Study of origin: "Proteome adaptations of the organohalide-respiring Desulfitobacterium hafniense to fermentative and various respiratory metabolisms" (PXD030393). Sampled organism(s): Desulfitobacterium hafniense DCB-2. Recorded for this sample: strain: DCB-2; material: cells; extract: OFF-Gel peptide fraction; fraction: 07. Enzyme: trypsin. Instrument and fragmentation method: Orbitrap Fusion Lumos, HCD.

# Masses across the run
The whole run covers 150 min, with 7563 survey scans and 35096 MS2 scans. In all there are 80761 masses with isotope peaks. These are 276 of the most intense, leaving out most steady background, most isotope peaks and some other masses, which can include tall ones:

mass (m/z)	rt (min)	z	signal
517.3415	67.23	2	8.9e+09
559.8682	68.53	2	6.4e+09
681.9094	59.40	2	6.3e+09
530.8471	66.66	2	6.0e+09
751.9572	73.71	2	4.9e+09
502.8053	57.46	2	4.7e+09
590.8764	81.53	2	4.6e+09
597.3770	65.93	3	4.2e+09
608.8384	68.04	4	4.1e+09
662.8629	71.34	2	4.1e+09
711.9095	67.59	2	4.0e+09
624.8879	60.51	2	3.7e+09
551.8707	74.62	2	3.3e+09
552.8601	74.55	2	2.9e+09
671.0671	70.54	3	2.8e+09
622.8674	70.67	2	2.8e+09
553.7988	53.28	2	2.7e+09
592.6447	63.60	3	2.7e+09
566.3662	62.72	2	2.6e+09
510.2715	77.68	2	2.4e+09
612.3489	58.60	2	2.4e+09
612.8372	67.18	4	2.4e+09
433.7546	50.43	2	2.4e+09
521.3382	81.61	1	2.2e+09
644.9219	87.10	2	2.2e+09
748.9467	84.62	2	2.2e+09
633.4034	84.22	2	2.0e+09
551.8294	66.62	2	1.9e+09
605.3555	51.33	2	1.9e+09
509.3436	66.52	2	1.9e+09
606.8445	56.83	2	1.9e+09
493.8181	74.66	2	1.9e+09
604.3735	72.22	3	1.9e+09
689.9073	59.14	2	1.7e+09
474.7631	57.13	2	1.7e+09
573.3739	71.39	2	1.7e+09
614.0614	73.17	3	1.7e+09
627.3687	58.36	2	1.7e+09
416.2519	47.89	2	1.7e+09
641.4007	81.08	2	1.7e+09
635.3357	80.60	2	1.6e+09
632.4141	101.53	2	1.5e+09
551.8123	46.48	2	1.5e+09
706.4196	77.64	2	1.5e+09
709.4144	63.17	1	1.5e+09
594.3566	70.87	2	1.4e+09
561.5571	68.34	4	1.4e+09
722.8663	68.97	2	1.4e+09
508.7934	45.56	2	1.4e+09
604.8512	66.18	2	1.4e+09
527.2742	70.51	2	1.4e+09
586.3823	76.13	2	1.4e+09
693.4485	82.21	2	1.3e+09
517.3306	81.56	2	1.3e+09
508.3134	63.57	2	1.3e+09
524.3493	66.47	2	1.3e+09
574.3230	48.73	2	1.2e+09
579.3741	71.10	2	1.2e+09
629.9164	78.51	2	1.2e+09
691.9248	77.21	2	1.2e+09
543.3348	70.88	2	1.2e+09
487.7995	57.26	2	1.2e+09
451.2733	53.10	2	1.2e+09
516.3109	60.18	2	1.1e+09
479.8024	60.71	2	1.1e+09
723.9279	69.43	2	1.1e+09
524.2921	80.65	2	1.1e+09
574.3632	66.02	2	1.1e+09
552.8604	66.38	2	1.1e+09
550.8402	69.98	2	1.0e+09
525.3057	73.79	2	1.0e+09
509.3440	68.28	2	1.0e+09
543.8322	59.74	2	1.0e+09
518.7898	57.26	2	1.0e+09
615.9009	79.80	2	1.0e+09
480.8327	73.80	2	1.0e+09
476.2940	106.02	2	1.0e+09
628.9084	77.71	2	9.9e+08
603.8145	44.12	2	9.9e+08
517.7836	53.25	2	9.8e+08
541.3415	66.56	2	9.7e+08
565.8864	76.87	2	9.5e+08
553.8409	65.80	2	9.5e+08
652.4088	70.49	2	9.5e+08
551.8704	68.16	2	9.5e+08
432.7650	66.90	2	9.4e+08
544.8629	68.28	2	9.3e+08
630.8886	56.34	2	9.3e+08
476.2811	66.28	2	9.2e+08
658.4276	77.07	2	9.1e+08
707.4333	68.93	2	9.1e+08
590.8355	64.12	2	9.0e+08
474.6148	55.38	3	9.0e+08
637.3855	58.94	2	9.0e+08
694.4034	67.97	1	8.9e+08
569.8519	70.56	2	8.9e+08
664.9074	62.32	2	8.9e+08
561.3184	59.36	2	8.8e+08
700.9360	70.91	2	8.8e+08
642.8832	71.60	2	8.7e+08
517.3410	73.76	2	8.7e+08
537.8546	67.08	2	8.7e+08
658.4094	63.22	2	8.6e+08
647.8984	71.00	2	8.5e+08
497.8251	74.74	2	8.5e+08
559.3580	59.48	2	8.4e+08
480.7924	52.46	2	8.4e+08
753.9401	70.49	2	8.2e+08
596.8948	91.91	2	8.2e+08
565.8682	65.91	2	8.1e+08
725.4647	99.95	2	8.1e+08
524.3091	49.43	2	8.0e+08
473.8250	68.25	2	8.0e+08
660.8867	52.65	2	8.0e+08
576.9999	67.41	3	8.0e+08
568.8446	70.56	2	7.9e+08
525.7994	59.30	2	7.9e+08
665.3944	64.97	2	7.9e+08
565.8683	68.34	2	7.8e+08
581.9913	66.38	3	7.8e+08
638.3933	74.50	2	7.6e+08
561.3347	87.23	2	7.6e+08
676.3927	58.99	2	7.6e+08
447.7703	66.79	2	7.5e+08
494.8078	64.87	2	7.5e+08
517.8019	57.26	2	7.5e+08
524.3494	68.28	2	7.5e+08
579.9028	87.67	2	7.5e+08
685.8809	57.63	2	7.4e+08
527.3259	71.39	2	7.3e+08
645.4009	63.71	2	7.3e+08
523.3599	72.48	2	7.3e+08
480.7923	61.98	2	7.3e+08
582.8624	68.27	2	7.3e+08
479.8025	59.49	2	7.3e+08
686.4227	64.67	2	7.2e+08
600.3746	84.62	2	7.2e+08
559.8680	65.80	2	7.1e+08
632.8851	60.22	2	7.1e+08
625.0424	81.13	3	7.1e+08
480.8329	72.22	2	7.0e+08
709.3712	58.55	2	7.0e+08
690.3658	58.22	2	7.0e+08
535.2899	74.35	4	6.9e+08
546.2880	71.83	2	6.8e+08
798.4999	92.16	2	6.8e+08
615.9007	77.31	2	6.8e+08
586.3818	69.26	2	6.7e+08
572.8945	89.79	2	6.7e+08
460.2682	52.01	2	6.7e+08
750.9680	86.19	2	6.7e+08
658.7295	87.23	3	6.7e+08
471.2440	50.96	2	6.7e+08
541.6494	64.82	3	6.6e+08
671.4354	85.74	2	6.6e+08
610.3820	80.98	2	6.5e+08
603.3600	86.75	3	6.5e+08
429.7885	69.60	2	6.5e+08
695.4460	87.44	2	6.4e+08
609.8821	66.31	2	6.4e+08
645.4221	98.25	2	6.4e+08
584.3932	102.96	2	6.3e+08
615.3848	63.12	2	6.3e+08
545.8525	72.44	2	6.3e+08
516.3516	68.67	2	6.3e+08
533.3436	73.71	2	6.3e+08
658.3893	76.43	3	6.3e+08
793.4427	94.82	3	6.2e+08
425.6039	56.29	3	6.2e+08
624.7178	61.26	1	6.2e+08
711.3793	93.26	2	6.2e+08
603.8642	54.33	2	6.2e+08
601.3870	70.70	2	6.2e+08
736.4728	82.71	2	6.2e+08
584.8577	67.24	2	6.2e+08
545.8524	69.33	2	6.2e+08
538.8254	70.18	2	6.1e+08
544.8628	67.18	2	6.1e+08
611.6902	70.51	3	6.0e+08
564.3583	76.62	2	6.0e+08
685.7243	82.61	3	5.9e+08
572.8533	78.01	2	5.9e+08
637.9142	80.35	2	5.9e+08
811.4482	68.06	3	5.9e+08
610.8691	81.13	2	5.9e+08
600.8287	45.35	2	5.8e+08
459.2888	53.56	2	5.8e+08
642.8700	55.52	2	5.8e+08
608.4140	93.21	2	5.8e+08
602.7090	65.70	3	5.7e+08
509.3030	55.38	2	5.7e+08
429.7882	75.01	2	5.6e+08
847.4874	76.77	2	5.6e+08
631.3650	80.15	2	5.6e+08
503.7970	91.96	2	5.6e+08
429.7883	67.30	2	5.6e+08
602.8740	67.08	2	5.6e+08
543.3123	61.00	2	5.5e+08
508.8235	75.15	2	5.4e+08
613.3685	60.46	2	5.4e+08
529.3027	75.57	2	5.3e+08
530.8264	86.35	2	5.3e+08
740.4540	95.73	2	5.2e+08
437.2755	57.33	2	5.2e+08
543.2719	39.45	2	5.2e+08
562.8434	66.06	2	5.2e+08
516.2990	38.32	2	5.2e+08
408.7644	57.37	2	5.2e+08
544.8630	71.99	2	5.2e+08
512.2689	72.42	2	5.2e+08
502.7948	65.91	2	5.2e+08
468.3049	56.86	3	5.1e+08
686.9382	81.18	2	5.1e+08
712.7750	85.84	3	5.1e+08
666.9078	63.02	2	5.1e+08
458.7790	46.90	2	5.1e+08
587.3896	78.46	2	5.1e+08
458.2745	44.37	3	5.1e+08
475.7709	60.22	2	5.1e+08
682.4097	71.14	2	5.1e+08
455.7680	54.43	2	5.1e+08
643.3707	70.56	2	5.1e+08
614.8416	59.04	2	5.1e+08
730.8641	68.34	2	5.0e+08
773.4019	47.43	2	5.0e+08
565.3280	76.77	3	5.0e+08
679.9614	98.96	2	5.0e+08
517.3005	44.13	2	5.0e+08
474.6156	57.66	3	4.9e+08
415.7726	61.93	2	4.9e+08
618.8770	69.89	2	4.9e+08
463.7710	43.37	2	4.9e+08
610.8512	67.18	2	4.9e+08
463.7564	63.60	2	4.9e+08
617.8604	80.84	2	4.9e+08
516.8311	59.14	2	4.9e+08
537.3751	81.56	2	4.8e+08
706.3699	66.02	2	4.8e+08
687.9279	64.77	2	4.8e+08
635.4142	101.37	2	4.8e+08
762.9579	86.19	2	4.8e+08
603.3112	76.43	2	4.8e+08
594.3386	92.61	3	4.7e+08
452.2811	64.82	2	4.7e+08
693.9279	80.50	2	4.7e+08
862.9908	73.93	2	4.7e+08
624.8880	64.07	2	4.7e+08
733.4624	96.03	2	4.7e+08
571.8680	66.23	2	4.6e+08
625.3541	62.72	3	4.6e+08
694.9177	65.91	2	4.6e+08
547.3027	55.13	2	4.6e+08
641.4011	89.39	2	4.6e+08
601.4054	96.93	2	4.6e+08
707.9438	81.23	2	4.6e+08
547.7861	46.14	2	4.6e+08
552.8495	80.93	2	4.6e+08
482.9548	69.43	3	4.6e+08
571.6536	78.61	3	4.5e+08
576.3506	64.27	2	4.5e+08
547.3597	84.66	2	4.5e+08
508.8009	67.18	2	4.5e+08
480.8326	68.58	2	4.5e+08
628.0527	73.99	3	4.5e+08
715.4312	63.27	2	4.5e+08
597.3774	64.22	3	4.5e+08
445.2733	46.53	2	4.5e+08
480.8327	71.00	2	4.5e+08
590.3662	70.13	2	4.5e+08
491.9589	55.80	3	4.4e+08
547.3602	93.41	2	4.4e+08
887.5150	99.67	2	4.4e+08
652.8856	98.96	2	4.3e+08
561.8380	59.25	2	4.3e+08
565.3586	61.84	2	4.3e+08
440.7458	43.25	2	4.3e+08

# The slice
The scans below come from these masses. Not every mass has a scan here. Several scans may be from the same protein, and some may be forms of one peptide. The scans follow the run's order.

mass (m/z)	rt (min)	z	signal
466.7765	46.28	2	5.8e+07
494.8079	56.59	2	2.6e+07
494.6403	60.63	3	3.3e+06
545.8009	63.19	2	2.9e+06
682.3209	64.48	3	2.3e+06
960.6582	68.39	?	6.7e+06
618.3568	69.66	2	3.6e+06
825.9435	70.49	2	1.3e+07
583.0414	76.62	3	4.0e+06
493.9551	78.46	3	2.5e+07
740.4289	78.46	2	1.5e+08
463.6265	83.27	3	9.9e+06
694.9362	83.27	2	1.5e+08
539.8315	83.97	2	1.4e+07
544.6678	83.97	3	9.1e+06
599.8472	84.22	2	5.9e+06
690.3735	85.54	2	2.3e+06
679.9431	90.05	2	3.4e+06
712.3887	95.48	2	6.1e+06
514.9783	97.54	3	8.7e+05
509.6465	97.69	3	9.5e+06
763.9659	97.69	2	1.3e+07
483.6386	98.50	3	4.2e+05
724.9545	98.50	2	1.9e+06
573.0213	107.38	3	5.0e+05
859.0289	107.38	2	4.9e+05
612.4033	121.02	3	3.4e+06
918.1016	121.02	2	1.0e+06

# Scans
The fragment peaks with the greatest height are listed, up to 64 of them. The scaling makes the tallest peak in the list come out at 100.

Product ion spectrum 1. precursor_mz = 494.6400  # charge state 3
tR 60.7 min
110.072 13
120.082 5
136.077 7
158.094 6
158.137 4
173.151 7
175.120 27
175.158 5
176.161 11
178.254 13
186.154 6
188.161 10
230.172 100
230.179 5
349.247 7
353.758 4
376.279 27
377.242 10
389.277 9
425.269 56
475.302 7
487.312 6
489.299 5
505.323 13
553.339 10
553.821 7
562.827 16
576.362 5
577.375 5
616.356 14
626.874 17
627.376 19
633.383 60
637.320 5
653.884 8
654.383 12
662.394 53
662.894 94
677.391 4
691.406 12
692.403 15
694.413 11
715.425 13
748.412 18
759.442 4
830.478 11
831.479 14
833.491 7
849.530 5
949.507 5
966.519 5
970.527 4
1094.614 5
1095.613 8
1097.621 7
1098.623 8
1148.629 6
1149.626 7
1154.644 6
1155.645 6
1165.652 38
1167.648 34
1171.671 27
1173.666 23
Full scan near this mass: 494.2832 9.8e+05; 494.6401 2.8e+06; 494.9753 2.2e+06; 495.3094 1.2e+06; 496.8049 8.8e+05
Peaks accounted for:
376.28 y1+ +K[TMT6plex]
505.32 y2+ +E
576.36 y3+ +A
633.38 y4+ +G
748.41 y5+ +D
553.34 y6++ +K[TMT6plex]
377.24 b1+ +[TMT6plex]-F
849.53 b3+ +K[TMT6plex]D
425.27 b3++
489.30 b5++ +GA
553.82 b6++ +E
487.31 y2-H2O+
616.36 y4-NH3+
349.25 a1+
120.08 Imm-F
230.17 intact tag
Peptide call: [TMT6plex]-FK[TMT6plex]DGAEK[TMT6plex], probability 0.99
From: Heme chaperone HemW (Dhaf_4306, B8FUP1)

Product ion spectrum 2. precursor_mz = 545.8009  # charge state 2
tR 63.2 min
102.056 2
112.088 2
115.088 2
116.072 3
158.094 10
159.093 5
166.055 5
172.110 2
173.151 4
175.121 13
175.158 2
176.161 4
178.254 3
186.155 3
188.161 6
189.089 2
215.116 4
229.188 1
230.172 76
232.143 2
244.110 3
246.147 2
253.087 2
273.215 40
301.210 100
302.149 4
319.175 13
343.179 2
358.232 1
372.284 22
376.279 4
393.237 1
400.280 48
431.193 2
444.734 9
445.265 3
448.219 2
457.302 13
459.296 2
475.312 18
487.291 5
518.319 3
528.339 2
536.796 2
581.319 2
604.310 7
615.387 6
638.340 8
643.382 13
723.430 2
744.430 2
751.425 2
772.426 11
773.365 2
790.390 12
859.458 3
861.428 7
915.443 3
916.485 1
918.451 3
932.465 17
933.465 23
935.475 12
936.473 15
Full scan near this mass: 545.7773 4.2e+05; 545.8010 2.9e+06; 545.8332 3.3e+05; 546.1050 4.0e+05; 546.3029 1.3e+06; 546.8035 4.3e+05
Peaks accounted for:
175.12 y1+ +R
232.14 y2+ +G
319.18 y3+ +S
448.22 y4+ +E
604.31 y6+ +GV
790.39 y7+ +W
301.21 b1+ +[TMT6plex]-A
487.29 b2+ +W
643.38 b4+ +GV
772.43 b5+ +E
859.46 b6+ +S
916.49 b7+ +G
158.09 y1-NH3+
215.12 y2-NH3+
302.15 y3-NH3+
431.19 y4-NH3+
773.37 y7-NH3+
273.22 a1+
459.30 a2+
615.39 a4+
744.43 a5+
536.80 p-H2O++
244.11 int. WG
343.18 int. WGV
102.06 Imm-E
112.09 Imm-R-NH3
159.09 Imm-W
230.17 intact tag
Peptide call: [TMT6plex]-AWGVESGR, probability 0.99
From: UDP-N-acetylmuramoyl-L-alanyl-D-glutamate--2,6-diaminopimelate ligase (murE, B8FT61)

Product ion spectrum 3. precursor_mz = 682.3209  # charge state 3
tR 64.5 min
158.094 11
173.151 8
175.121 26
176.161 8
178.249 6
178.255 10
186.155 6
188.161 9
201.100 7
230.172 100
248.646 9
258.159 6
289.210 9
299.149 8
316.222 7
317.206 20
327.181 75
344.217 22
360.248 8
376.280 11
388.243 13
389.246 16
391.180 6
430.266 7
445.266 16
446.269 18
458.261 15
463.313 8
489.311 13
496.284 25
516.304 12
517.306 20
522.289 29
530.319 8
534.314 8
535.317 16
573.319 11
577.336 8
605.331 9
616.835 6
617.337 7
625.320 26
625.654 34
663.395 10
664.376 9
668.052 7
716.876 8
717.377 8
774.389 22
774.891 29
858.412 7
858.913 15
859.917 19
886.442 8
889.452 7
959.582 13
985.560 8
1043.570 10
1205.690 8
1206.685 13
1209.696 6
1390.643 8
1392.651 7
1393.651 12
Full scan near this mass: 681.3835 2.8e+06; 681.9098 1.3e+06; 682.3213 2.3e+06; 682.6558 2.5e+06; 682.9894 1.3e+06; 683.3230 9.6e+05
Peaks accounted for: none made
Peptide call: no peptide assigned

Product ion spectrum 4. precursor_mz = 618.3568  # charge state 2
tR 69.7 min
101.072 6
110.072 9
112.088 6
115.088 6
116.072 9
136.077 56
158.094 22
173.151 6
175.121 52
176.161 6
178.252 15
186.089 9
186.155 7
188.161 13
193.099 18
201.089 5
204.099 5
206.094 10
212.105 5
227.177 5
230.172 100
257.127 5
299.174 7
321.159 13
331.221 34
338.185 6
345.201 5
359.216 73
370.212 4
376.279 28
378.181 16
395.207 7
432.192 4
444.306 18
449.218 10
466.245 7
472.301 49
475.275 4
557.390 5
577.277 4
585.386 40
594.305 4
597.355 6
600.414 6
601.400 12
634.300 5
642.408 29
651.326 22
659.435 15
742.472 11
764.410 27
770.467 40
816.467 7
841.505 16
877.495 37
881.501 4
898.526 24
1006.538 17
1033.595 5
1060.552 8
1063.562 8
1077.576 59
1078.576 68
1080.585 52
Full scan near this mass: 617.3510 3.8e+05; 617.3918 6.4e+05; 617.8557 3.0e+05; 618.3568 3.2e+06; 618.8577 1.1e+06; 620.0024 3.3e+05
Peaks accounted for:
175.12 y1+ +R
338.19 y2+ +Y
395.21 y3+ +G
466.25 y4+ +A
594.31 y5+ +Q
651.33 y6+ +G
764.41 y7+ +L
877.50 y8+ +I
359.22 b1+ +[TMT6plex]-E
472.30 b2+ +I
585.39 b3+ +L
642.41 b4+ +G
770.47 b5+ +Q
841.51 b6+ +A
898.53 b7+ +G
158.09 y1-NH3+
321.16 y2-NH3+
378.18 y3-NH3+
449.22 y4-NH3+
577.28 y5-NH3+
634.30 y6-NH3+
881.50 b7-NH3+
331.22 a1+
444.31 a2+
557.39 a3+
742.47 a5+
186.09 int. GQ
227.18 int. IL
257.13 int. GQA
299.17 int. LGQ
370.21 int. LGQA
101.07 Imm-Q
112.09 Imm-R-NH3
136.08 Imm-Y
230.17 intact tag
Peptide call: [TMT6plex]-EILGQAGYR, probability 0.99
From: Heme chaperone HemW (Dhaf_4306, B8FUP1)

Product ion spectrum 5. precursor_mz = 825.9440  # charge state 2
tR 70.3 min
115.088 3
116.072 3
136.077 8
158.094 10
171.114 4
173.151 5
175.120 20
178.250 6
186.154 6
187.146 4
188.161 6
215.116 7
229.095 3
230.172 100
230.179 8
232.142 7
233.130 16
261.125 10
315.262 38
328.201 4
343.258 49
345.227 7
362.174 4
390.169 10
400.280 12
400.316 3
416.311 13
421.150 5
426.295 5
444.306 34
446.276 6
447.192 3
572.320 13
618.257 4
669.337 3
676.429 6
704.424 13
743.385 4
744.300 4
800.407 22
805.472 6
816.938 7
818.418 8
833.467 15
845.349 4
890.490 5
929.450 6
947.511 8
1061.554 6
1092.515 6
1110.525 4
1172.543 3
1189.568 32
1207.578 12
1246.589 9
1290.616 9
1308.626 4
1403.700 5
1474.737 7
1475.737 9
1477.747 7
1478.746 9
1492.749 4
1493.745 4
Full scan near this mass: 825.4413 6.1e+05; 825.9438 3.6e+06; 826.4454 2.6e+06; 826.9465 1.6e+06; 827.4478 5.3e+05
Peaks accounted for: none made
Peptide call: not identified

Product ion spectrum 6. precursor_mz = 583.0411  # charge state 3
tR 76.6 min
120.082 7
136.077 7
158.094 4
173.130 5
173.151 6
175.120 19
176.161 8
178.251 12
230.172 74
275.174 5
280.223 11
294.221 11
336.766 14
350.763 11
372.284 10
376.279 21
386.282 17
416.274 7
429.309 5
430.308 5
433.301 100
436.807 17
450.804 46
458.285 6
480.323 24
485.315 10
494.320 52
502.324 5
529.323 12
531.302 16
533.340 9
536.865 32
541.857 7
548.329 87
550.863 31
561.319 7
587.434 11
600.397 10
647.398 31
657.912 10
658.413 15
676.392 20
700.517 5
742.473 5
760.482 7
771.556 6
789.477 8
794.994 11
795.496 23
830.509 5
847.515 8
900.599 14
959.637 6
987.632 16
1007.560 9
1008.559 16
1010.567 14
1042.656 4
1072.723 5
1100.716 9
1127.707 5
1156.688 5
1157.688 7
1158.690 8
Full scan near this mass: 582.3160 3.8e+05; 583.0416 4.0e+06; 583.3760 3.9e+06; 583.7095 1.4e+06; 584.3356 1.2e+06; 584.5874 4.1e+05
Peaks accounted for:
376.28 y1+ +K[TMT6plex]
433.30 y2+ +G
548.33 y3+ +N[Deamidated]
647.40 y4+ +V
760.48 y5+ +L
847.52 y6+ +S
587.43 b1+ +[TMT6plex]-K[TMT6plex]
294.22 b1++
700.52 b2+ +L
350.76 b2++
771.56 b3+ +A
386.28 b3++
900.60 b4+ +E
450.80 b4++
987.63 b5+ +S
494.32 b5++
1100.72 b6+ +L
550.86 b6++
600.40 b7++ +V
657.91 b8++ +N[Deamidated]
416.27 y2-NH3+
531.30 y3-NH3+
485.32 b5-H2O++
541.86 b6-H2O++
959.64 a5+
1072.72 a6+
230.17 intact tag
658.41 b8++ isotope
Peptide call: [TMT6plex]-K[TMT6plex]LAESLVN[Deamidated]GK[TMT6plex], probability 0.99
From: UPF0251 protein Dhaf_1981 (Dhaf_1981, B8FRA6) (or a close relative)

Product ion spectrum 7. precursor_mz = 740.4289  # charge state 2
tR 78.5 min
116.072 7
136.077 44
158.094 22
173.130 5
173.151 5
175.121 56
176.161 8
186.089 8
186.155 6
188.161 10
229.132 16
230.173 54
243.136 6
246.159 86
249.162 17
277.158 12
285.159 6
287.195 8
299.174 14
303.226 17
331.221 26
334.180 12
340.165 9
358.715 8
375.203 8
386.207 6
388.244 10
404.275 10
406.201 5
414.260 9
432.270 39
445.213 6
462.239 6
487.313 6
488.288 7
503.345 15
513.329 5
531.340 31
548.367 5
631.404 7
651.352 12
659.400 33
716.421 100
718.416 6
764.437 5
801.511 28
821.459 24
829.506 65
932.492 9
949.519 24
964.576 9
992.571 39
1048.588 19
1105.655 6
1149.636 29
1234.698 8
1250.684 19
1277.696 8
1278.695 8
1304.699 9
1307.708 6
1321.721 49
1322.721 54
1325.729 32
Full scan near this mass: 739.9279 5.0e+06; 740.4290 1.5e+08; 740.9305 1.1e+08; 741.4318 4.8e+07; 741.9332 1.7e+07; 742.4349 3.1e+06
Peaks accounted for:
175.12 y1+ +R
246.16 y2+ +A
375.20 y3+ +E
488.29 y4+ +I
651.35 y5+ +Y
764.44 y6+ +I
821.46 y7+ +G
949.52 y8+ +Q
1048.59 y9+ +V
1149.64 y10+ +T
331.22 b1+ +[TMT6plex]-T
432.27 b2+ +T
531.34 b3+ +V
659.40 b4+ +Q
716.42 b5+ +G
829.51 b6+ +I
992.57 b7+ +Y
1105.66 b8+ +I
1234.70 b9+ +E
158.09 y1-NH3+
229.13 y2-NH3+
932.49 y8-NH3+
414.26 b2-H2O+
513.33 b3-H2O+
303.23 a1+
404.28 a2+
503.35 a3+
631.40 a4+
801.51 a6+
964.58 a7+
186.09 int. QG
243.14 int. IE
249.16 int. IY-CO
277.16 int. IY
285.16 int. VQG
299.17 int. QGI
334.18 int. GIY
386.21 int. TVQG
406.20 int. YIE
462.24 int. QGIY
136.08 Imm-Y
230.17 intact tag
Peptide call: [TMT6plex]-TTVQGIYIEAR, probability 0.99
From: UPF0251 protein Dhaf_1981 (Dhaf_1981, B8FRA6) (or a close relative)

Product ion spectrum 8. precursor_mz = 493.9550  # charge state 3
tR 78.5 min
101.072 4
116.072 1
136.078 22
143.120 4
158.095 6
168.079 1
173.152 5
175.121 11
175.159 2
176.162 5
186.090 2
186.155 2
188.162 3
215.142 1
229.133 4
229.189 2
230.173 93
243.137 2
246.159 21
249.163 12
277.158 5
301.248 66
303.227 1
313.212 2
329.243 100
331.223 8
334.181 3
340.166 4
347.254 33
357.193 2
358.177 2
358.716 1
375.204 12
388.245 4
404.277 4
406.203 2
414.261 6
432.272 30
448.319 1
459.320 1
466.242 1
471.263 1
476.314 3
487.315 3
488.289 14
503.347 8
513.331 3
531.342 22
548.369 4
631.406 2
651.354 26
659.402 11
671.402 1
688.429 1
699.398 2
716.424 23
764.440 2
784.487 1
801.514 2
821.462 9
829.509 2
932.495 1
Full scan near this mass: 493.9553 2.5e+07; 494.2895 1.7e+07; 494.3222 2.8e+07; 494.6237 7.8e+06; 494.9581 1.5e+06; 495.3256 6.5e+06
Same neutral mass as scan 7, in a different charge state and at about the same time. The peaks in common include scan 7's b6+, y1+, y2+, y3+, y4+, y5+, y6+ and y7+.
Peaks accounted for:
175.12 y1+ +R
246.16 y2+ +A
375.20 y3+ +E
488.29 y4+ +I
651.35 y5+ +Y
764.44 y6+ +I
821.46 y7+ +G
331.22 b1+ +[TMT6plex]-T
432.27 b2+ +T
531.34 b3+ +V
659.40 b4+ +Q
716.42 b5+ +G
829.51 b6+ +I
158.10 y1-NH3+
229.13 y2-NH3+
357.19 y3-H2O+
358.18 y3-NH3+
471.26 y4-NH3+
932.50 y8-NH3+
414.26 b2-H2O+
513.33 b3-H2O+
699.40 b5-NH3+
303.23 a1+
404.28 a2+
503.35 a3+
631.41 a4+
688.43 a5+
801.51 a6+
334.18 int. GIY
406.20 int. YIE
101.07 Imm-Q
136.08 Imm-Y
230.17 intact tag
Peptide call: [TMT6plex]-TTVQGIYIEAR, probability 0.99
From: UPF0251 protein Dhaf_1981 (Dhaf_1981, B8FRA6) (or a close relative)

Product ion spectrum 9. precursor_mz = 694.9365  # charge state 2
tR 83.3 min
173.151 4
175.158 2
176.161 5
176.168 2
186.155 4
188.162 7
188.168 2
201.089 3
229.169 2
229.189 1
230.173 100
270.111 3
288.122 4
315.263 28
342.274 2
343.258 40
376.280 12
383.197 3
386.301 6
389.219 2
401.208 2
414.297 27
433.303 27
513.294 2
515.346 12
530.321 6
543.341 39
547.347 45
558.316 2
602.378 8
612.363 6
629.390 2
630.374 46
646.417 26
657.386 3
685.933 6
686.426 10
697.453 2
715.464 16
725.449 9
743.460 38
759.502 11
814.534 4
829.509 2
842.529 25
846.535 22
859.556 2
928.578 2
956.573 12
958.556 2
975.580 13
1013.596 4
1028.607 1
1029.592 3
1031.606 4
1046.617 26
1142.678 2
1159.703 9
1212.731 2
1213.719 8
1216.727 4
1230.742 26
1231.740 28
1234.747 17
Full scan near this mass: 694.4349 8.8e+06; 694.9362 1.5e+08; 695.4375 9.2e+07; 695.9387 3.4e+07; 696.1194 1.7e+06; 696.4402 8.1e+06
Peaks accounted for:
376.28 y1+ +K[TMT6plex]
433.30 y2+ +G
547.35 y3+ +N
646.42 y4+ +V
759.50 y5+ +L
846.54 y6+ +S
975.58 y7+ +E
1046.62 y8+ +A
343.26 b1+ +[TMT6plex]-L
414.30 b2+ +A
543.34 b3+ +E
630.37 b4+ +S
743.46 b5+ +L
842.53 b6+ +V
956.57 b7+ +N
1013.60 b8+ +G
530.32 y3-NH3+
629.39 y4-NH3+
829.51 y6-NH3+
958.56 y7-NH3+
1028.61 y8-H2O+
1029.59 y8-NH3+
612.36 b4-H2O+
725.45 b5-H2O+
315.26 a1+
386.30 a2+
515.35 a3+
602.38 a4+
715.46 a5+
814.53 a6+
928.58 a7+
685.93 p-H2O++
686.43 p-NH3++
201.09 int. AE
270.11 int. AES-H2O
288.12 int. AES
401.21 int. AESL
230.17 intact tag
Peptide call: [TMT6plex]-LAESLVNGK[TMT6plex], probability 0.99
From: UPF0251 protein Dhaf_1981 (Dhaf_1981, B8FRA6) (or a close relative)

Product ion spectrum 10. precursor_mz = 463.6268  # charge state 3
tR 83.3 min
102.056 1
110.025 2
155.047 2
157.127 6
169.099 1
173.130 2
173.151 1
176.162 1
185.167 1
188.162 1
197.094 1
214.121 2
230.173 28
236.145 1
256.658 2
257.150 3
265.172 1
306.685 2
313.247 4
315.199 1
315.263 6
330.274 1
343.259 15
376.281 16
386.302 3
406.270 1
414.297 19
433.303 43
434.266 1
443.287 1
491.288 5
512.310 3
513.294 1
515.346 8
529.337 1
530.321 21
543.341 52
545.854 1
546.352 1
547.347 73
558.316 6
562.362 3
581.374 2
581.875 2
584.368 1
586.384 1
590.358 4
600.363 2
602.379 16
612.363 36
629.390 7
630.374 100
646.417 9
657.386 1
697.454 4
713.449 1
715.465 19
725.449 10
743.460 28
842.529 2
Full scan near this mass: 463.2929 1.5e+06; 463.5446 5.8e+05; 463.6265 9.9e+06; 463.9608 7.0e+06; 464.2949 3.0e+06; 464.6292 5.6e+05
Same neutral mass as scan 9, at another charge and at about the same time. The peaks in common include that scan's b3+, b4+, b5+, b6+, y1+, y2+, y3+ and y4+.
Peaks accounted for:
376.28 y1+ +K[TMT6plex]
433.30 y2+ +G
547.35 y3+ +N
646.42 y4+ +V
343.26 b1+ +[TMT6plex]-L
414.30 b2+ +A
543.34 b3+ +E
630.37 b4+ +S
743.46 b5+ +L
842.53 b6+ +V
529.34 y3-H2O+
530.32 y3-NH3+
629.39 y4-NH3+
315.20 y4-NH3++
612.36 b4-H2O+
725.45 b5-H2O+
315.26 a1+
386.30 a2+
515.35 a3+
602.38 a4+
715.47 a5+
214.12 int. VN
102.06 Imm-E
230.17 intact tag
Peptide call: [TMT6plex]-LAESLVNGK[TMT6plex], probability 0.99
From: UPF0251 protein Dhaf_1981 (Dhaf_1981, B8FRA6) (or a close relative)

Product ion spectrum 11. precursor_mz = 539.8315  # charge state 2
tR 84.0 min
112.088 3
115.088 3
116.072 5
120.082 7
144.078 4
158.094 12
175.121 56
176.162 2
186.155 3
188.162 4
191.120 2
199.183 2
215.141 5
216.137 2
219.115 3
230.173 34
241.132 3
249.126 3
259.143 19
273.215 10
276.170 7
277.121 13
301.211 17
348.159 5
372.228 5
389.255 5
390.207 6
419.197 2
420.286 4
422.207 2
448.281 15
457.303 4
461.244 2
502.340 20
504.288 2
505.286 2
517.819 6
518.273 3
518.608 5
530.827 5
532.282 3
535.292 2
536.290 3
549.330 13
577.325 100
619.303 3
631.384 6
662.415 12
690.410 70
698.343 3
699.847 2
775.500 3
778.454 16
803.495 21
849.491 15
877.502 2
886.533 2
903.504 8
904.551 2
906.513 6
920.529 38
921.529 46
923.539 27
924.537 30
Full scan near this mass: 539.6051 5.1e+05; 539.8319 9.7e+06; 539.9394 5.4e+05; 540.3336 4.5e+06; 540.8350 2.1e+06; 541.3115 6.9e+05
Peaks accounted for:
175.12 y1+ +R
276.17 y2+ +T
389.26 y3+ +I
502.34 y4+ +I
631.38 y5+ +E
778.45 y6+ +F
301.21 b1+ +[TMT6plex]-A
448.28 b2+ +F
577.33 b3+ +E
690.41 b4+ +I
803.50 b5+ +I
904.55 b6+ +T
158.09 y1-NH3+
259.14 y2-NH3+
372.23 y3-NH3+
886.53 b6-H2O+
273.22 a1+
420.29 a2+
549.33 a3+
662.42 a4+
775.50 a5+
530.83 p-H2O++
215.14 int. IT
249.13 int. FE-CO
277.12 int. FE
390.21 int. FEI
112.09 Imm-R-NH3
120.08 Imm-F
230.17 intact tag
Peptide call: [TMT6plex]-AFEIITR, probability 0.99
From: Flagellar motor switch protein FliG (Dhaf_4149, B8FTR5)

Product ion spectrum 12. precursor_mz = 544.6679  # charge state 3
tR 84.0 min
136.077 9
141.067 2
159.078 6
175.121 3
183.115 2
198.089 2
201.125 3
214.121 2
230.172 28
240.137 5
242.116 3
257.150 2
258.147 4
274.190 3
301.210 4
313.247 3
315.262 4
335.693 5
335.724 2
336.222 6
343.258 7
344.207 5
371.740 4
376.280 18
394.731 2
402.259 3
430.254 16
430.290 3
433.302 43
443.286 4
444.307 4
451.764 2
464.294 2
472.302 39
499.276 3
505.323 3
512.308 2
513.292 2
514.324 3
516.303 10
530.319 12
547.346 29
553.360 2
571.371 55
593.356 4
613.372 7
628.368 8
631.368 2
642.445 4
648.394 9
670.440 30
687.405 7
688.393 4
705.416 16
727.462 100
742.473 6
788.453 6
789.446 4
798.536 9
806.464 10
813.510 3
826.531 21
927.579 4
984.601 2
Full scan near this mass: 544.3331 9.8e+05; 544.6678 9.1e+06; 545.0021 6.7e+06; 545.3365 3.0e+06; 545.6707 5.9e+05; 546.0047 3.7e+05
Peaks accounted for:
376.28 y1+ +K[TMT6plex]
433.30 y2+ +G
547.35 y3+ +N
648.39 y4+ +T
705.42 y5+ +G
806.46 y6+ +T
343.26 b1+ +[TMT6plex]-L
472.30 b2+ +E
571.37 b3+ +V
670.44 b4+ +V
727.46 b5+ +G
826.53 b6+ +V
927.58 b7+ +T
984.60 b8+ +G
530.32 y3-NH3+
631.37 y4-NH3+
687.41 y5-H2O+
688.39 y5-NH3+
344.21 y5-H2O++
788.45 y6-H2O+
789.45 y6-NH3+
394.73 y6-H2O++
553.36 b3-H2O+
315.26 a1+
444.31 a2+
642.45 a4+
798.54 a6+
141.07 int. TG-H2O
159.08 int. TG
183.12 int. VT-H2O
201.13 int. VT
240.14 int. GVT-H2O
258.15 int. GVT
230.17 intact tag
Peptide call: [TMT6plex]-LEVVGVTGTNGK[TMT6plex], probability 0.99
From: UDP-N-acetylmuramoyl-L-alanyl-D-glutamate--2,6-diaminopimelate ligase (murE, B8FT61)
Probably mixed in: [TMT6plex]-VGGANYQVPIEVR, 3+, precursor 544.31. Ions: y1+ 175.12, y2+ 274.19, b3+ 443.29, b4+ 514.32, y5+ 613.37, b5+ 628.37

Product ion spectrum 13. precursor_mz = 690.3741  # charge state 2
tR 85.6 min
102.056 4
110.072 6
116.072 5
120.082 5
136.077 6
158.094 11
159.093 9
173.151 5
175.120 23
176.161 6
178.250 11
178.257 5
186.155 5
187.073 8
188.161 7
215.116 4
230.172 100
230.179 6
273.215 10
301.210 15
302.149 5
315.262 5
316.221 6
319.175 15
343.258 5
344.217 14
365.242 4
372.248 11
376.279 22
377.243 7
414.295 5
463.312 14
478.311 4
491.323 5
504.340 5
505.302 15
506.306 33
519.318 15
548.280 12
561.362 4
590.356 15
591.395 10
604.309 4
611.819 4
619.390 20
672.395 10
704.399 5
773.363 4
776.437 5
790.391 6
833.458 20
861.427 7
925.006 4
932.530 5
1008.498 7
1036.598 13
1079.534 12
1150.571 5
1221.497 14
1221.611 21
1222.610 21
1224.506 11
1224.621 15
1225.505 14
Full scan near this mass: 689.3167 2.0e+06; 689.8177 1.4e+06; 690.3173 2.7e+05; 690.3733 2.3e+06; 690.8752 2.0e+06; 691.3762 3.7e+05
Relative to scan 2, the neutral mass is about 289.15 Da heavier. Recurring here: scan 2's b1+, y1+, y3+, y6+ and y7+. Moved by the same mass: scan 2's b2+ to 776.44 (b5+ here), b4+ to 932.53 (b7+ here).
Peaks accounted for:
175.12 y1+ +R
319.18 y3+ +SG
604.31 y6+ +GVE
790.39 y7+ +W
861.43 y8+ +A
1008.50 y9+ +F
1079.53 y10+ +A
301.21 b1+ +[TMT6plex]-A
372.25 b2+ +A
519.32 b3+ +F
590.36 b4+ +A
776.44 b5+ +W
833.46 b6+ +G
932.53 b7+ +V
158.09 y1-NH3+
215.12 y2-NH3+
302.15 y3-NH3+
773.36 y7-NH3+
273.22 a1+
491.32 a3+
102.06 Imm-E
120.08 Imm-F
159.09 Imm-W
230.17 intact tag
Peptide call: [TMT6plex]-AAFAWGVESGR, probability 0.99
From: UDP-N-acetylmuramoyl-L-alanyl-D-glutamate--2,6-diaminopimelate ligase (murE, B8FT61)

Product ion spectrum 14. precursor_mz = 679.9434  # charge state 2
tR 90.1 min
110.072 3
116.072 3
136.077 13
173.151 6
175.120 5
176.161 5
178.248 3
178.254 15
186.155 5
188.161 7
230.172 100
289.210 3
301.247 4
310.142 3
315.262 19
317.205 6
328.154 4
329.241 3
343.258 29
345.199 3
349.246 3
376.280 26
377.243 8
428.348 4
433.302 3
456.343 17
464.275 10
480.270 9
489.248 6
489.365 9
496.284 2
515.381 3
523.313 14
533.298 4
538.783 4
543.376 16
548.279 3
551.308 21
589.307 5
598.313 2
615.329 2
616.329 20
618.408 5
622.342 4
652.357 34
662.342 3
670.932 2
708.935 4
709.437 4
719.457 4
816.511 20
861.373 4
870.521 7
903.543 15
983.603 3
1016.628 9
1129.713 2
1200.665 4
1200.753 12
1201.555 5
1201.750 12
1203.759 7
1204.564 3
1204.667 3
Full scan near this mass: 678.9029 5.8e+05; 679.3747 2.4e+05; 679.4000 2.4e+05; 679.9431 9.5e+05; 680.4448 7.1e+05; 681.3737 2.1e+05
Peaks accounted for:
376.28 y1+ +K[TMT6plex]
489.37 y2+ +I
618.41 y3+ +E
719.46 y4+ +T
816.51 y5+ +P
903.54 y6+ +S
1016.63 y7+ +L
343.26 b1+ +[TMT6plex]-L
456.34 b2+ +L
543.38 b3+ +S
870.52 b6+ +PTE
983.60 b7+ +I
315.26 a1+
428.35 a2+
515.38 a3+
670.93 p-H2O++
310.14 int. PTE-H2O
328.15 int. PTE
230.17 intact tag
Peptide call: [TMT6plex]-LLSPTEIK[TMT6plex], probability 0.99
From: Prokaryotic membrane lipoprotein lipid attachment site profile (Dhaf_2195, B8FSL8)

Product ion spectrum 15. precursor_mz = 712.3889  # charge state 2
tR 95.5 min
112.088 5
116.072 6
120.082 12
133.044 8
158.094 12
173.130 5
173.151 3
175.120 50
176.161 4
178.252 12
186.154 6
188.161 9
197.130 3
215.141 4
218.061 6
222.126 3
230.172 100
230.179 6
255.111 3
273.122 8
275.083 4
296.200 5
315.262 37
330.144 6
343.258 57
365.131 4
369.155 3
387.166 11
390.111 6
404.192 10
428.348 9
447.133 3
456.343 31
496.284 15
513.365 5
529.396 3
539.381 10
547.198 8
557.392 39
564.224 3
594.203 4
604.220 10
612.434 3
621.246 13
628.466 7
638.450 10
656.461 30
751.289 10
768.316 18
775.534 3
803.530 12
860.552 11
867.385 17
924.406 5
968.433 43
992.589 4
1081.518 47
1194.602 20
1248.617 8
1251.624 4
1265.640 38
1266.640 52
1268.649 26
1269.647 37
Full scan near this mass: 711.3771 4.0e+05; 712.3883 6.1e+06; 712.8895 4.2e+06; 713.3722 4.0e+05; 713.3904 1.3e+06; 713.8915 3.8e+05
Peaks accounted for:
175.12 y1+ +R
404.19 y4+ +GGD
564.22 y5+ +C[Carbamidomethyl]
621.25 y6+ +G
768.32 y7+ +F
867.39 y8+ +V
968.43 y9+ +T
1081.52 y10+ +I
343.26 b1+ +[TMT6plex]-L
456.34 b2+ +I
557.39 b3+ +T
656.46 b4+ +V
803.53 b5+ +F
860.55 b6+ +G
158.09 y1-NH3+
273.12 y2-NH3+
330.14 y3-NH3+
387.17 y4-NH3+
547.20 y5-NH3+
604.22 y6-NH3+
751.29 y7-NH3+
539.38 b3-H2O+
638.45 b4-H2O+
315.26 a1+
428.35 a2+
529.40 a3+
628.47 a4+
775.53 a5+
197.13 int. IT-H2O
215.14 int. IT
218.06 int. GC[Carbamidomethyl]
275.08 int. GC[Carbamidomethyl]G
365.13 int. FGC[Carbamidomethyl]
390.11 int. C[Carbamidomethyl]GGD
112.09 Imm-R-NH3
120.08 Imm-F
133.04 Imm-C(cam)
230.17 intact tag
Peptide call: [TMT6plex]-LITVFGC[Carbamidomethyl]GGDR, probability 0.99
From: UDP-N-acetylmuramoyl-L-alanyl-D-glutamate--2,6-diaminopimelate ligase (murE, B8FT61)

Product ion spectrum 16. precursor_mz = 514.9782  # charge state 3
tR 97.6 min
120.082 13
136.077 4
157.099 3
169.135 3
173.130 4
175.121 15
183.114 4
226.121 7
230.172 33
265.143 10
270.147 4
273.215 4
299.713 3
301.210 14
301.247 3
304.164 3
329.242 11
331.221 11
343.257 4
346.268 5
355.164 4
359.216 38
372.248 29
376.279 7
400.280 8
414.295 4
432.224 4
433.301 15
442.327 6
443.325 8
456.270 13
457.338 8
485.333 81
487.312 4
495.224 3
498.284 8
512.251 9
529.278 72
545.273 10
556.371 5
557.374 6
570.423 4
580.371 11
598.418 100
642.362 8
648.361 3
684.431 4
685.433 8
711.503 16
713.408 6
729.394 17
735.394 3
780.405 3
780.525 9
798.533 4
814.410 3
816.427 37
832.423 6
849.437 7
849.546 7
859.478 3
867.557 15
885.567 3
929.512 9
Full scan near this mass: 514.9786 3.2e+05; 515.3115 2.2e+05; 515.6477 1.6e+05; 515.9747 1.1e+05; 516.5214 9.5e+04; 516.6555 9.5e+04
Peaks accounted for: none made
Peptide call: no confident match

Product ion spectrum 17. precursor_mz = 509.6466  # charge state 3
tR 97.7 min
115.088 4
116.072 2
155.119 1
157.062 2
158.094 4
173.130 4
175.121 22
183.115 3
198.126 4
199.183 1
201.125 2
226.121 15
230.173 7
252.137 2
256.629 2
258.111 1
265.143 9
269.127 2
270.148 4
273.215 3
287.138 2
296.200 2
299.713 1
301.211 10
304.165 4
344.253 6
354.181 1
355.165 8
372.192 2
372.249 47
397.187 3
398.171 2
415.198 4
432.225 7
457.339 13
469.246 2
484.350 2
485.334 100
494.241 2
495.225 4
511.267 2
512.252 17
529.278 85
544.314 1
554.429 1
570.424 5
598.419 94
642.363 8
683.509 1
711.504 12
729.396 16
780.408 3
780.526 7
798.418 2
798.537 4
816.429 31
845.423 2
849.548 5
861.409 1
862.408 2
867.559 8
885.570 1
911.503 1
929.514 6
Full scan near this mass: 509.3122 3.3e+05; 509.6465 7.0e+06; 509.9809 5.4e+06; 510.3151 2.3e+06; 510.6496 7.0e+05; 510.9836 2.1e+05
Peaks accounted for:
175.12 y1+ +R
304.17 y2+ +E
432.23 y3+ +Q
529.28 y4+ +P
265.14 y4++
642.36 y5+ +L
729.40 y6+ +S
816.43 y7+ +S
929.51 y8+ +L
301.21 b1+ +[TMT6plex]-A
372.25 b2+ +A
485.33 b3+ +I
598.42 b4+ +L
711.50 b5+ +L
798.54 b6+ +S
885.57 b7+ +S
158.09 y1-NH3+
287.14 y2-NH3+
415.20 y3-NH3+
511.27 y4-H2O+
512.25 y4-NH3+
256.63 y4-NH3++
798.42 y7-H2O+
911.50 y8-H2O+
780.53 b6-H2O+
867.56 b7-H2O+
273.22 a1+
344.25 a2+
457.34 a3+
570.42 a4+
683.51 a5+
173.13 int. LS-CO
183.12 int. LS-H2O
198.13 int. PQ-CO
201.13 int. LS
226.12 int. PQ
258.11 int. QE
355.17 int. PQE
230.17 intact tag
Peptide call: [TMT6plex]-AAILLSSLPQER, probability 0.99
From: Flagellar motor switch protein FliG (Dhaf_4149, B8FTR5)

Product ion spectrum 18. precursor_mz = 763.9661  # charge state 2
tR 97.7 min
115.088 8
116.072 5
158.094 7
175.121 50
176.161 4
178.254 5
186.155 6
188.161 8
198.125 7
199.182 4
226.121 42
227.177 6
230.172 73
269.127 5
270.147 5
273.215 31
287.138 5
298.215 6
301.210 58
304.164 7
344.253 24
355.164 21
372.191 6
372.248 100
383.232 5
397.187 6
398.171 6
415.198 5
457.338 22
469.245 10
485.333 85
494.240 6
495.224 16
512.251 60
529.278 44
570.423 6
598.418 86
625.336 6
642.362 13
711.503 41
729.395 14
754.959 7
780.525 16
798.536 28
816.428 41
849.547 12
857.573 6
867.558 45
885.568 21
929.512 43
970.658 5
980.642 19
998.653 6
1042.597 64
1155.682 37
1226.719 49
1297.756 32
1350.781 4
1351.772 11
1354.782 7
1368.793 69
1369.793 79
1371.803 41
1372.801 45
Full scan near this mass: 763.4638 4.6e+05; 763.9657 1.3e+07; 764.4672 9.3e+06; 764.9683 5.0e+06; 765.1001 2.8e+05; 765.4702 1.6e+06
The same neutral mass as scan 17, in a different charge state and at about the same time. Shared peaks include that scan's b7+, y1+, y2+, y4+, y5+, y6+, y7+ and y8+.
Peaks accounted for:
175.12 y1+ +R
304.16 y2+ +E
529.28 y4+ +PQ
642.36 y5+ +L
729.40 y6+ +S
816.43 y7+ +S
929.51 y8+ +L
1042.60 y9+ +L
1155.68 y10+ +I
1226.72 y11+ +A
301.21 b1+ +[TMT6plex]-A
372.25 b2+ +A
485.33 b3+ +I
598.42 b4+ +L
711.50 b5+ +L
798.54 b6+ +S
885.57 b7+ +S
998.65 b8+ +L
158.09 y1-NH3+
287.14 y2-NH3+
415.20 y3-NH3+
512.25 y4-NH3+
625.34 y5-NH3+
780.53 b6-H2O+
867.56 b7-H2O+
980.64 b8-H2O+
273.22 a1+
344.25 a2+
457.34 a3+
570.42 a4+
857.57 a7+
970.66 a8+
754.96 p-H2O++
198.13 int. PQ-CO
199.18 int. IL-CO
226.12 int. PQ
227.18 int. IL
298.22 int. AIL
355.16 int. PQE
230.17 intact tag
Peptide call: [TMT6plex]-AAILLSSLPQER, probability 0.99
From: Flagellar motor switch protein FliG (Dhaf_4149, B8FTR5)

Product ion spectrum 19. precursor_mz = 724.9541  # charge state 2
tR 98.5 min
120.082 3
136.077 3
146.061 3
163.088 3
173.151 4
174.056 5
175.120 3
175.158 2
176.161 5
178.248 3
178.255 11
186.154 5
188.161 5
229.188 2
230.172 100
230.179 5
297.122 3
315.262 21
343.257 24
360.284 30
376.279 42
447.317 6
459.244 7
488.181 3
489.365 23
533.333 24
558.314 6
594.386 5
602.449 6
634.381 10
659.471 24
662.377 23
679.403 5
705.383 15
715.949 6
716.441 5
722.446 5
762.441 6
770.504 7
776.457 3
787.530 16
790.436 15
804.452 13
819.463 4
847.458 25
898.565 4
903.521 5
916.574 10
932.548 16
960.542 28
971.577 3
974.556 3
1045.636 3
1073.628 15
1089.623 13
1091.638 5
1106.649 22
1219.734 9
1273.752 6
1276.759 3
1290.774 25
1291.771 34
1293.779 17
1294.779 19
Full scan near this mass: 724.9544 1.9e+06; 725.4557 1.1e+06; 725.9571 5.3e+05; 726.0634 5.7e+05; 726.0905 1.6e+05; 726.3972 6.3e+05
Peaks accounted for:
376.28 y1+ +K[TMT6plex]
489.37 y2+ +L
602.45 y3+ +L
659.47 y4+ +G
787.53 y5+ +Q
916.57 y6+ +E
1106.65 y7+ +W[Trp->Kynurenin]
343.26 b1+ +[TMT6plex]-L
533.33 b2+ +W[Trp->Kynurenin]
662.38 b3+ +E
790.44 b4+ +Q
847.46 b5+ +G
960.54 b6+ +L
1073.63 b7+ +L
770.50 y5-NH3+
898.57 y6-H2O+
1089.62 y7-NH3+
315.26 a1+
634.38 a3+
762.44 a4+
819.46 a5+
932.55 a6+
1045.64 a7+
715.95 p-H2O++
716.44 p-NH3++
230.17 intact tag
Peptide call: [TMT6plex]-LW[Trp->Kynurenin]EQGLLK[TMT6plex], probability 0.90
From: Aluminium resistance family protein (Dhaf_2723, B8FWD7)

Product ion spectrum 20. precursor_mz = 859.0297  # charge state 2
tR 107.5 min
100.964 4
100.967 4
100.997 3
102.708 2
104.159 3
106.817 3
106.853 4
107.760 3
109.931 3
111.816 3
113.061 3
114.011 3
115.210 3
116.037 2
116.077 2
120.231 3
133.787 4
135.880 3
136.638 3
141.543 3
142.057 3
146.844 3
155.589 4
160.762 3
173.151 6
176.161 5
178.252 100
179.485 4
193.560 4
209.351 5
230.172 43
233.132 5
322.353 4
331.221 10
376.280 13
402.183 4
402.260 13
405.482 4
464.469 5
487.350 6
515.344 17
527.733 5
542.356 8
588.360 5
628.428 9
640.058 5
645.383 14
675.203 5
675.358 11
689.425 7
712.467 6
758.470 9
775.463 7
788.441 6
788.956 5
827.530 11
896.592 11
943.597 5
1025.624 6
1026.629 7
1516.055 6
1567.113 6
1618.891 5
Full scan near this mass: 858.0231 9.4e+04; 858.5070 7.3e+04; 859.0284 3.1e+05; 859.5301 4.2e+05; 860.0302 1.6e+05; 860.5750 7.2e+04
Peaks accounted for:
376.28 y1+ +K[TMT6plex]
588.36 y3+ +PD
645.38 y4+ +G
758.47 y5+ +L
331.22 b1+ +[TMT6plex]-T
402.26 b2+ +A
515.34 b3+ +I
628.43 b4+ +L
775.46 b5+ +M[Oxidation]
1025.62 y8-CH4SO+
487.35 a3+
230.17 intact tag
1026.63 y8-CH4SO+ isotope
Peptide call: [TMT6plex]-TAILM[Oxidation]IALGPDK[TMT6plex], probability 0.99
From: Flagellar motor switch protein FliG (Dhaf_4149, B8FTR5)

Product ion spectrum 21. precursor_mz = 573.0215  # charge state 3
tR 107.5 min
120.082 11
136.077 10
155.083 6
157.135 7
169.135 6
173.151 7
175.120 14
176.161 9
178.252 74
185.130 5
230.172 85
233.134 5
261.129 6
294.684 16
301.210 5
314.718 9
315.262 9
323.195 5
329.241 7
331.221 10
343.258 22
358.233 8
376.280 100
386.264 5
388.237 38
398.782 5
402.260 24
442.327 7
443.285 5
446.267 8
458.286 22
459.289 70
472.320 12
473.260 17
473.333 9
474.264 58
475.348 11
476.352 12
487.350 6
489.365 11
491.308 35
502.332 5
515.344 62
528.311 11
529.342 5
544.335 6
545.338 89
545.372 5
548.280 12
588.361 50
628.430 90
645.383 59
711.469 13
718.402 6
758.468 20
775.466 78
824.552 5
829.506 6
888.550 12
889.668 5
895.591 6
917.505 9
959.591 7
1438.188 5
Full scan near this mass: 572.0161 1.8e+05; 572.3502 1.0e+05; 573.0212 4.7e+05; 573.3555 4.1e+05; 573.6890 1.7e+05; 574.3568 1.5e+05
Same neutral mass as scan 20, in a different charge state and at about the same time. The peaks in common include scan 20's b2+, b3+, b4+, b5+, y1+, y3+, y4+ and y5+.
Peaks accounted for:
376.28 y1+ +K[TMT6plex]
491.31 y2+ +D
588.36 y3+ +P
294.68 y3++
645.38 y4+ +G
323.20 y4++
758.47 y5+ +L
829.51 y6+ +A
331.22 b1+ +[TMT6plex]-T
402.26 b2+ +A
515.34 b3+ +I
628.43 b4+ +L
775.47 b5+ +M[Oxidation]
888.55 b6+ +I
959.59 b7+ +A
711.47 b5-CH4SO+
824.55 b6-CH4SO+
895.59 b7-CH4SO+
487.35 a3+
155.08 int. GP
157.14 int. AI-CO
185.13 int. AI
233.13 int. LM[Oxidation]-CO
261.13 int. LM[Oxidation]
230.17 intact tag
Peptide call: [TMT6plex]-TAILM[Oxidation]IALGPDK[TMT6plex], probability 0.99
From: Flagellar motor switch protein FliG (Dhaf_4149, B8FTR5)

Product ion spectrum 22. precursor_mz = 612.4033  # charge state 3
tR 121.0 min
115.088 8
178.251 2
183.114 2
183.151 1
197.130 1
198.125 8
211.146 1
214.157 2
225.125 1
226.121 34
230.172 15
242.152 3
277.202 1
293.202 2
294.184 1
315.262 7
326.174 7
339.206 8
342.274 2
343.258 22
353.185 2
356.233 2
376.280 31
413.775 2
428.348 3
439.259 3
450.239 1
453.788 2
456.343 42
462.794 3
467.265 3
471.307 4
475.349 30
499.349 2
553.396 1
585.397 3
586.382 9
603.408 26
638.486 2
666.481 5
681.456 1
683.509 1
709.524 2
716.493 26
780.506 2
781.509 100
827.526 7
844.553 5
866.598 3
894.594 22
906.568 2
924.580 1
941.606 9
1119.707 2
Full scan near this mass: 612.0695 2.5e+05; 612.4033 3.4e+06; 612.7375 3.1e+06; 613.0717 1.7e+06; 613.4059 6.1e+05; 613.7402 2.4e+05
Peaks accounted for:
376.28 y1+ +K[TMT6plex]
475.35 y2+ +V
603.41 y3+ +Q
716.49 y4+ +L
844.55 y5+ +Q
941.61 y6+ +P
471.31 y6++
343.26 b1+ +[TMT6plex]-I
456.34 b2+ +L
553.40 b3+ +P
666.48 b4+ +L
781.51 b5+ +D
894.59 b6+ +I
1119.71 b8+ +PQ
585.40 y3-H2O+
586.38 y3-NH3+
827.53 y5-NH3+
924.58 y6-NH3+
462.79 y6-NH3++
315.26 a1+
428.35 a2+
638.49 a4+
866.60 a6+
183.15 int. LP-CO
198.13 int. PQ-CO
211.15 int. LP
214.16 int. QL-CO
226.12 int. PQ
242.15 int. QL
326.17 int. PLD
339.21 int. IPQ
439.26 int. LPLD
467.27 int. PQLQ
230.17 intact tag
Peptide call: [TMT6plex]-ILPLDIPQLQVK[TMT6plex], probability 0.99
From: UDP-N-acetylmuramoyl-L-alanyl-D-glutamate--2,6-diaminopimelate ligase (murE, B8FT61)

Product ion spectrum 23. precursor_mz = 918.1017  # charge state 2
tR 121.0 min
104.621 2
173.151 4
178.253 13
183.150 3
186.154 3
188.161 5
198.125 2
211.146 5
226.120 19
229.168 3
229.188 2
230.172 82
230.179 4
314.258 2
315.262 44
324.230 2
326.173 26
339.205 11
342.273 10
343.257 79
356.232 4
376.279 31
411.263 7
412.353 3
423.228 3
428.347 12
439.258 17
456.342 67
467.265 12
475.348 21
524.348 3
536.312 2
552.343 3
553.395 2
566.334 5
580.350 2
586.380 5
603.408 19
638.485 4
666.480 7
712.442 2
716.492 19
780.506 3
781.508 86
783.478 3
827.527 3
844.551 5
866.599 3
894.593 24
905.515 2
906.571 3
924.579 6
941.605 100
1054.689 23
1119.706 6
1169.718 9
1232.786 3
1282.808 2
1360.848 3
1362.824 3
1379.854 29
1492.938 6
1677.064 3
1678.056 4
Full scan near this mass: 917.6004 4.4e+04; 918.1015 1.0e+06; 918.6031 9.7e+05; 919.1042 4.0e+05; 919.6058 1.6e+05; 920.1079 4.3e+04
The same neutral mass as scan 22, at another charge and at about the same time. The peaks in common include that scan's b6+, b8+, y1+, y2+, y3+, y4+, y5+ and y6+.
Peaks accounted for:
376.28 y1+ +K[TMT6plex]
475.35 y2+ +V
603.41 y3+ +Q
716.49 y4+ +L
844.55 y5+ +Q
941.61 y6+ +P
1054.69 y7+ +I
1169.72 y8+ +D
1282.81 y9+ +L
1379.85 y10+ +P
1492.94 y11+ +L
343.26 b1+ +[TMT6plex]-I
456.34 b2+ +L
553.40 b3+ +P
666.48 b4+ +L
781.51 b5+ +D
894.59 b6+ +I
1119.71 b8+ +PQ
1232.79 b9+ +L
1360.85 b10+ +Q
586.38 y3-NH3+
827.53 y5-NH3+
924.58 y6-NH3+
1362.82 y10-NH3+
315.26 a1+
428.35 a2+
638.49 a4+
866.60 a6+
183.15 int. LP-CO
198.13 int. PQ-CO
211.15 int. LP
226.12 int. PQ
324.23 int. LPL
326.17 int. PLD
339.21 int. IPQ
439.26 int. LPLD
467.27 int. PQLQ
536.31 int. PLDIP
566.33 int. PQLQV
230.17 intact tag
Peptide call: [TMT6plex]-ILPLDIPQLQVK[TMT6plex], probability 0.99
From: UDP-N-acetylmuramoyl-L-alanyl-D-glutamate--2,6-diaminopimelate ligase (murE, B8FT61)

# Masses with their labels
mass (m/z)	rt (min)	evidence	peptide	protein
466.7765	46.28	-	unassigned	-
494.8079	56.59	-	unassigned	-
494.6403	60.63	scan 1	[TMT6plex]-FK[TMT6plex]DGAEK[TMT6plex]	Heme chaperone HemW (B8FUP1)
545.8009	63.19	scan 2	[TMT6plex]-AWGVESGR	murE
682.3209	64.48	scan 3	unassigned	-
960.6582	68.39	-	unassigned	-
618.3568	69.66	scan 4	[TMT6plex]-EILGQAGYR	Heme chaperone HemW (B8FUP1)
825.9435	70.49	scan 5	unassigned	-
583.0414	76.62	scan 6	[TMT6plex]-K[TMT6plex]LAESLVN[Deamidated]GK[TMT6plex]	Dhaf_1981 (or a close relative)
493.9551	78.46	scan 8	[TMT6plex]-TTVQGIYIEAR	Dhaf_1981 (or a close relative)
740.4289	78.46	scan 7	[TMT6plex]-TTVQGIYIEAR	Dhaf_1981 (or a close relative)
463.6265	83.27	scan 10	[TMT6plex]-LAESLVNGK[TMT6plex]	Dhaf_1981 (or a close relative)
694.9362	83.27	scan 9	[TMT6plex]-LAESLVNGK[TMT6plex]	Dhaf_1981 (or a close relative)
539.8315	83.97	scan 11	[TMT6plex]-AFEIITR	Flagellar motor switch protein FliG (B8FTR5)
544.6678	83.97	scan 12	[TMT6plex]-LEVVGVTGTNGK[TMT6plex]	murE
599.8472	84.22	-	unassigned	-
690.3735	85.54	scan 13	[TMT6plex]-AAFAWGVESGR	murE
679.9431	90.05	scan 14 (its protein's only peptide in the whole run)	[TMT6plex]-LLSPTEIK[TMT6plex]	Prokaryotic membrane lipoprotein lipid attachment site profile (B8FSL8) (rests on one peptide)
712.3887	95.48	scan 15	[TMT6plex]-LITVFGC[Carbamidomethyl]GGDR	murE
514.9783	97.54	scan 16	unassigned	-
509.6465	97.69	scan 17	[TMT6plex]-AAILLSSLPQER	Flagellar motor switch protein FliG (B8FTR5)
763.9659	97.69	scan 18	[TMT6plex]-AAILLSSLPQER	Flagellar motor switch protein FliG (B8FTR5)
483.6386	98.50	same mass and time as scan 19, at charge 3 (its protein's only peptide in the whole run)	[TMT6plex]-LW[Trp->Kynurenin]EQGLLK[TMT6plex]	Aluminium resistance family protein (B8FWD7) (rests on one peptide)
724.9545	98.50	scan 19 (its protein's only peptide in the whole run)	[TMT6plex]-LW[Trp->Kynurenin]EQGLLK[TMT6plex]	Aluminium resistance family protein (B8FWD7) (rests on one peptide)
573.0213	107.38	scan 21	[TMT6plex]-TAILM[Oxidation]IALGPDK[TMT6plex]	Flagellar motor switch protein FliG (B8FTR5)
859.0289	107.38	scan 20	[TMT6plex]-TAILM[Oxidation]IALGPDK[TMT6plex]	Flagellar motor switch protein FliG (B8FTR5)
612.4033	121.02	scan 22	[TMT6plex]-ILPLDIPQLQVK[TMT6plex]	murE
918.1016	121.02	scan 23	[TMT6plex]-ILPLDIPQLQVK[TMT6plex]	murE

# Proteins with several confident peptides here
- Scans 1 and 4: 2 peptides of Heme chaperone HemW (Dhaf_4306, B8FUP1). These scans cover residues 83-89 and 222-230 of its 375 residues.
- Scans 2, 12, 13, 15, 22 and 23: 5 peptides of UDP-N-acetylmuramoyl-L-alanyl-D-glutamate--2,6-diaminopimelate ligase (murE, B8FT61). These scans cover residues 76-87, 108-119, 312-322 and 378-388 of its 495 residues.
- Scans 6, 7, 8, 9 and 10: 3 peptides of UPF0251 protein Dhaf_1981 (Dhaf_1981, B8FRA6). These scans cover residues 64-74 and 76-85 of its 125 residues. Each could also come from a close relative.
- Scans 11, 17, 18, 20 and 21: 3 peptides of Flagellar motor switch protein FliG (Dhaf_4149, B8FTR5). These scans cover residues 11-22, 91-97 and 142-153 of its 334 residues.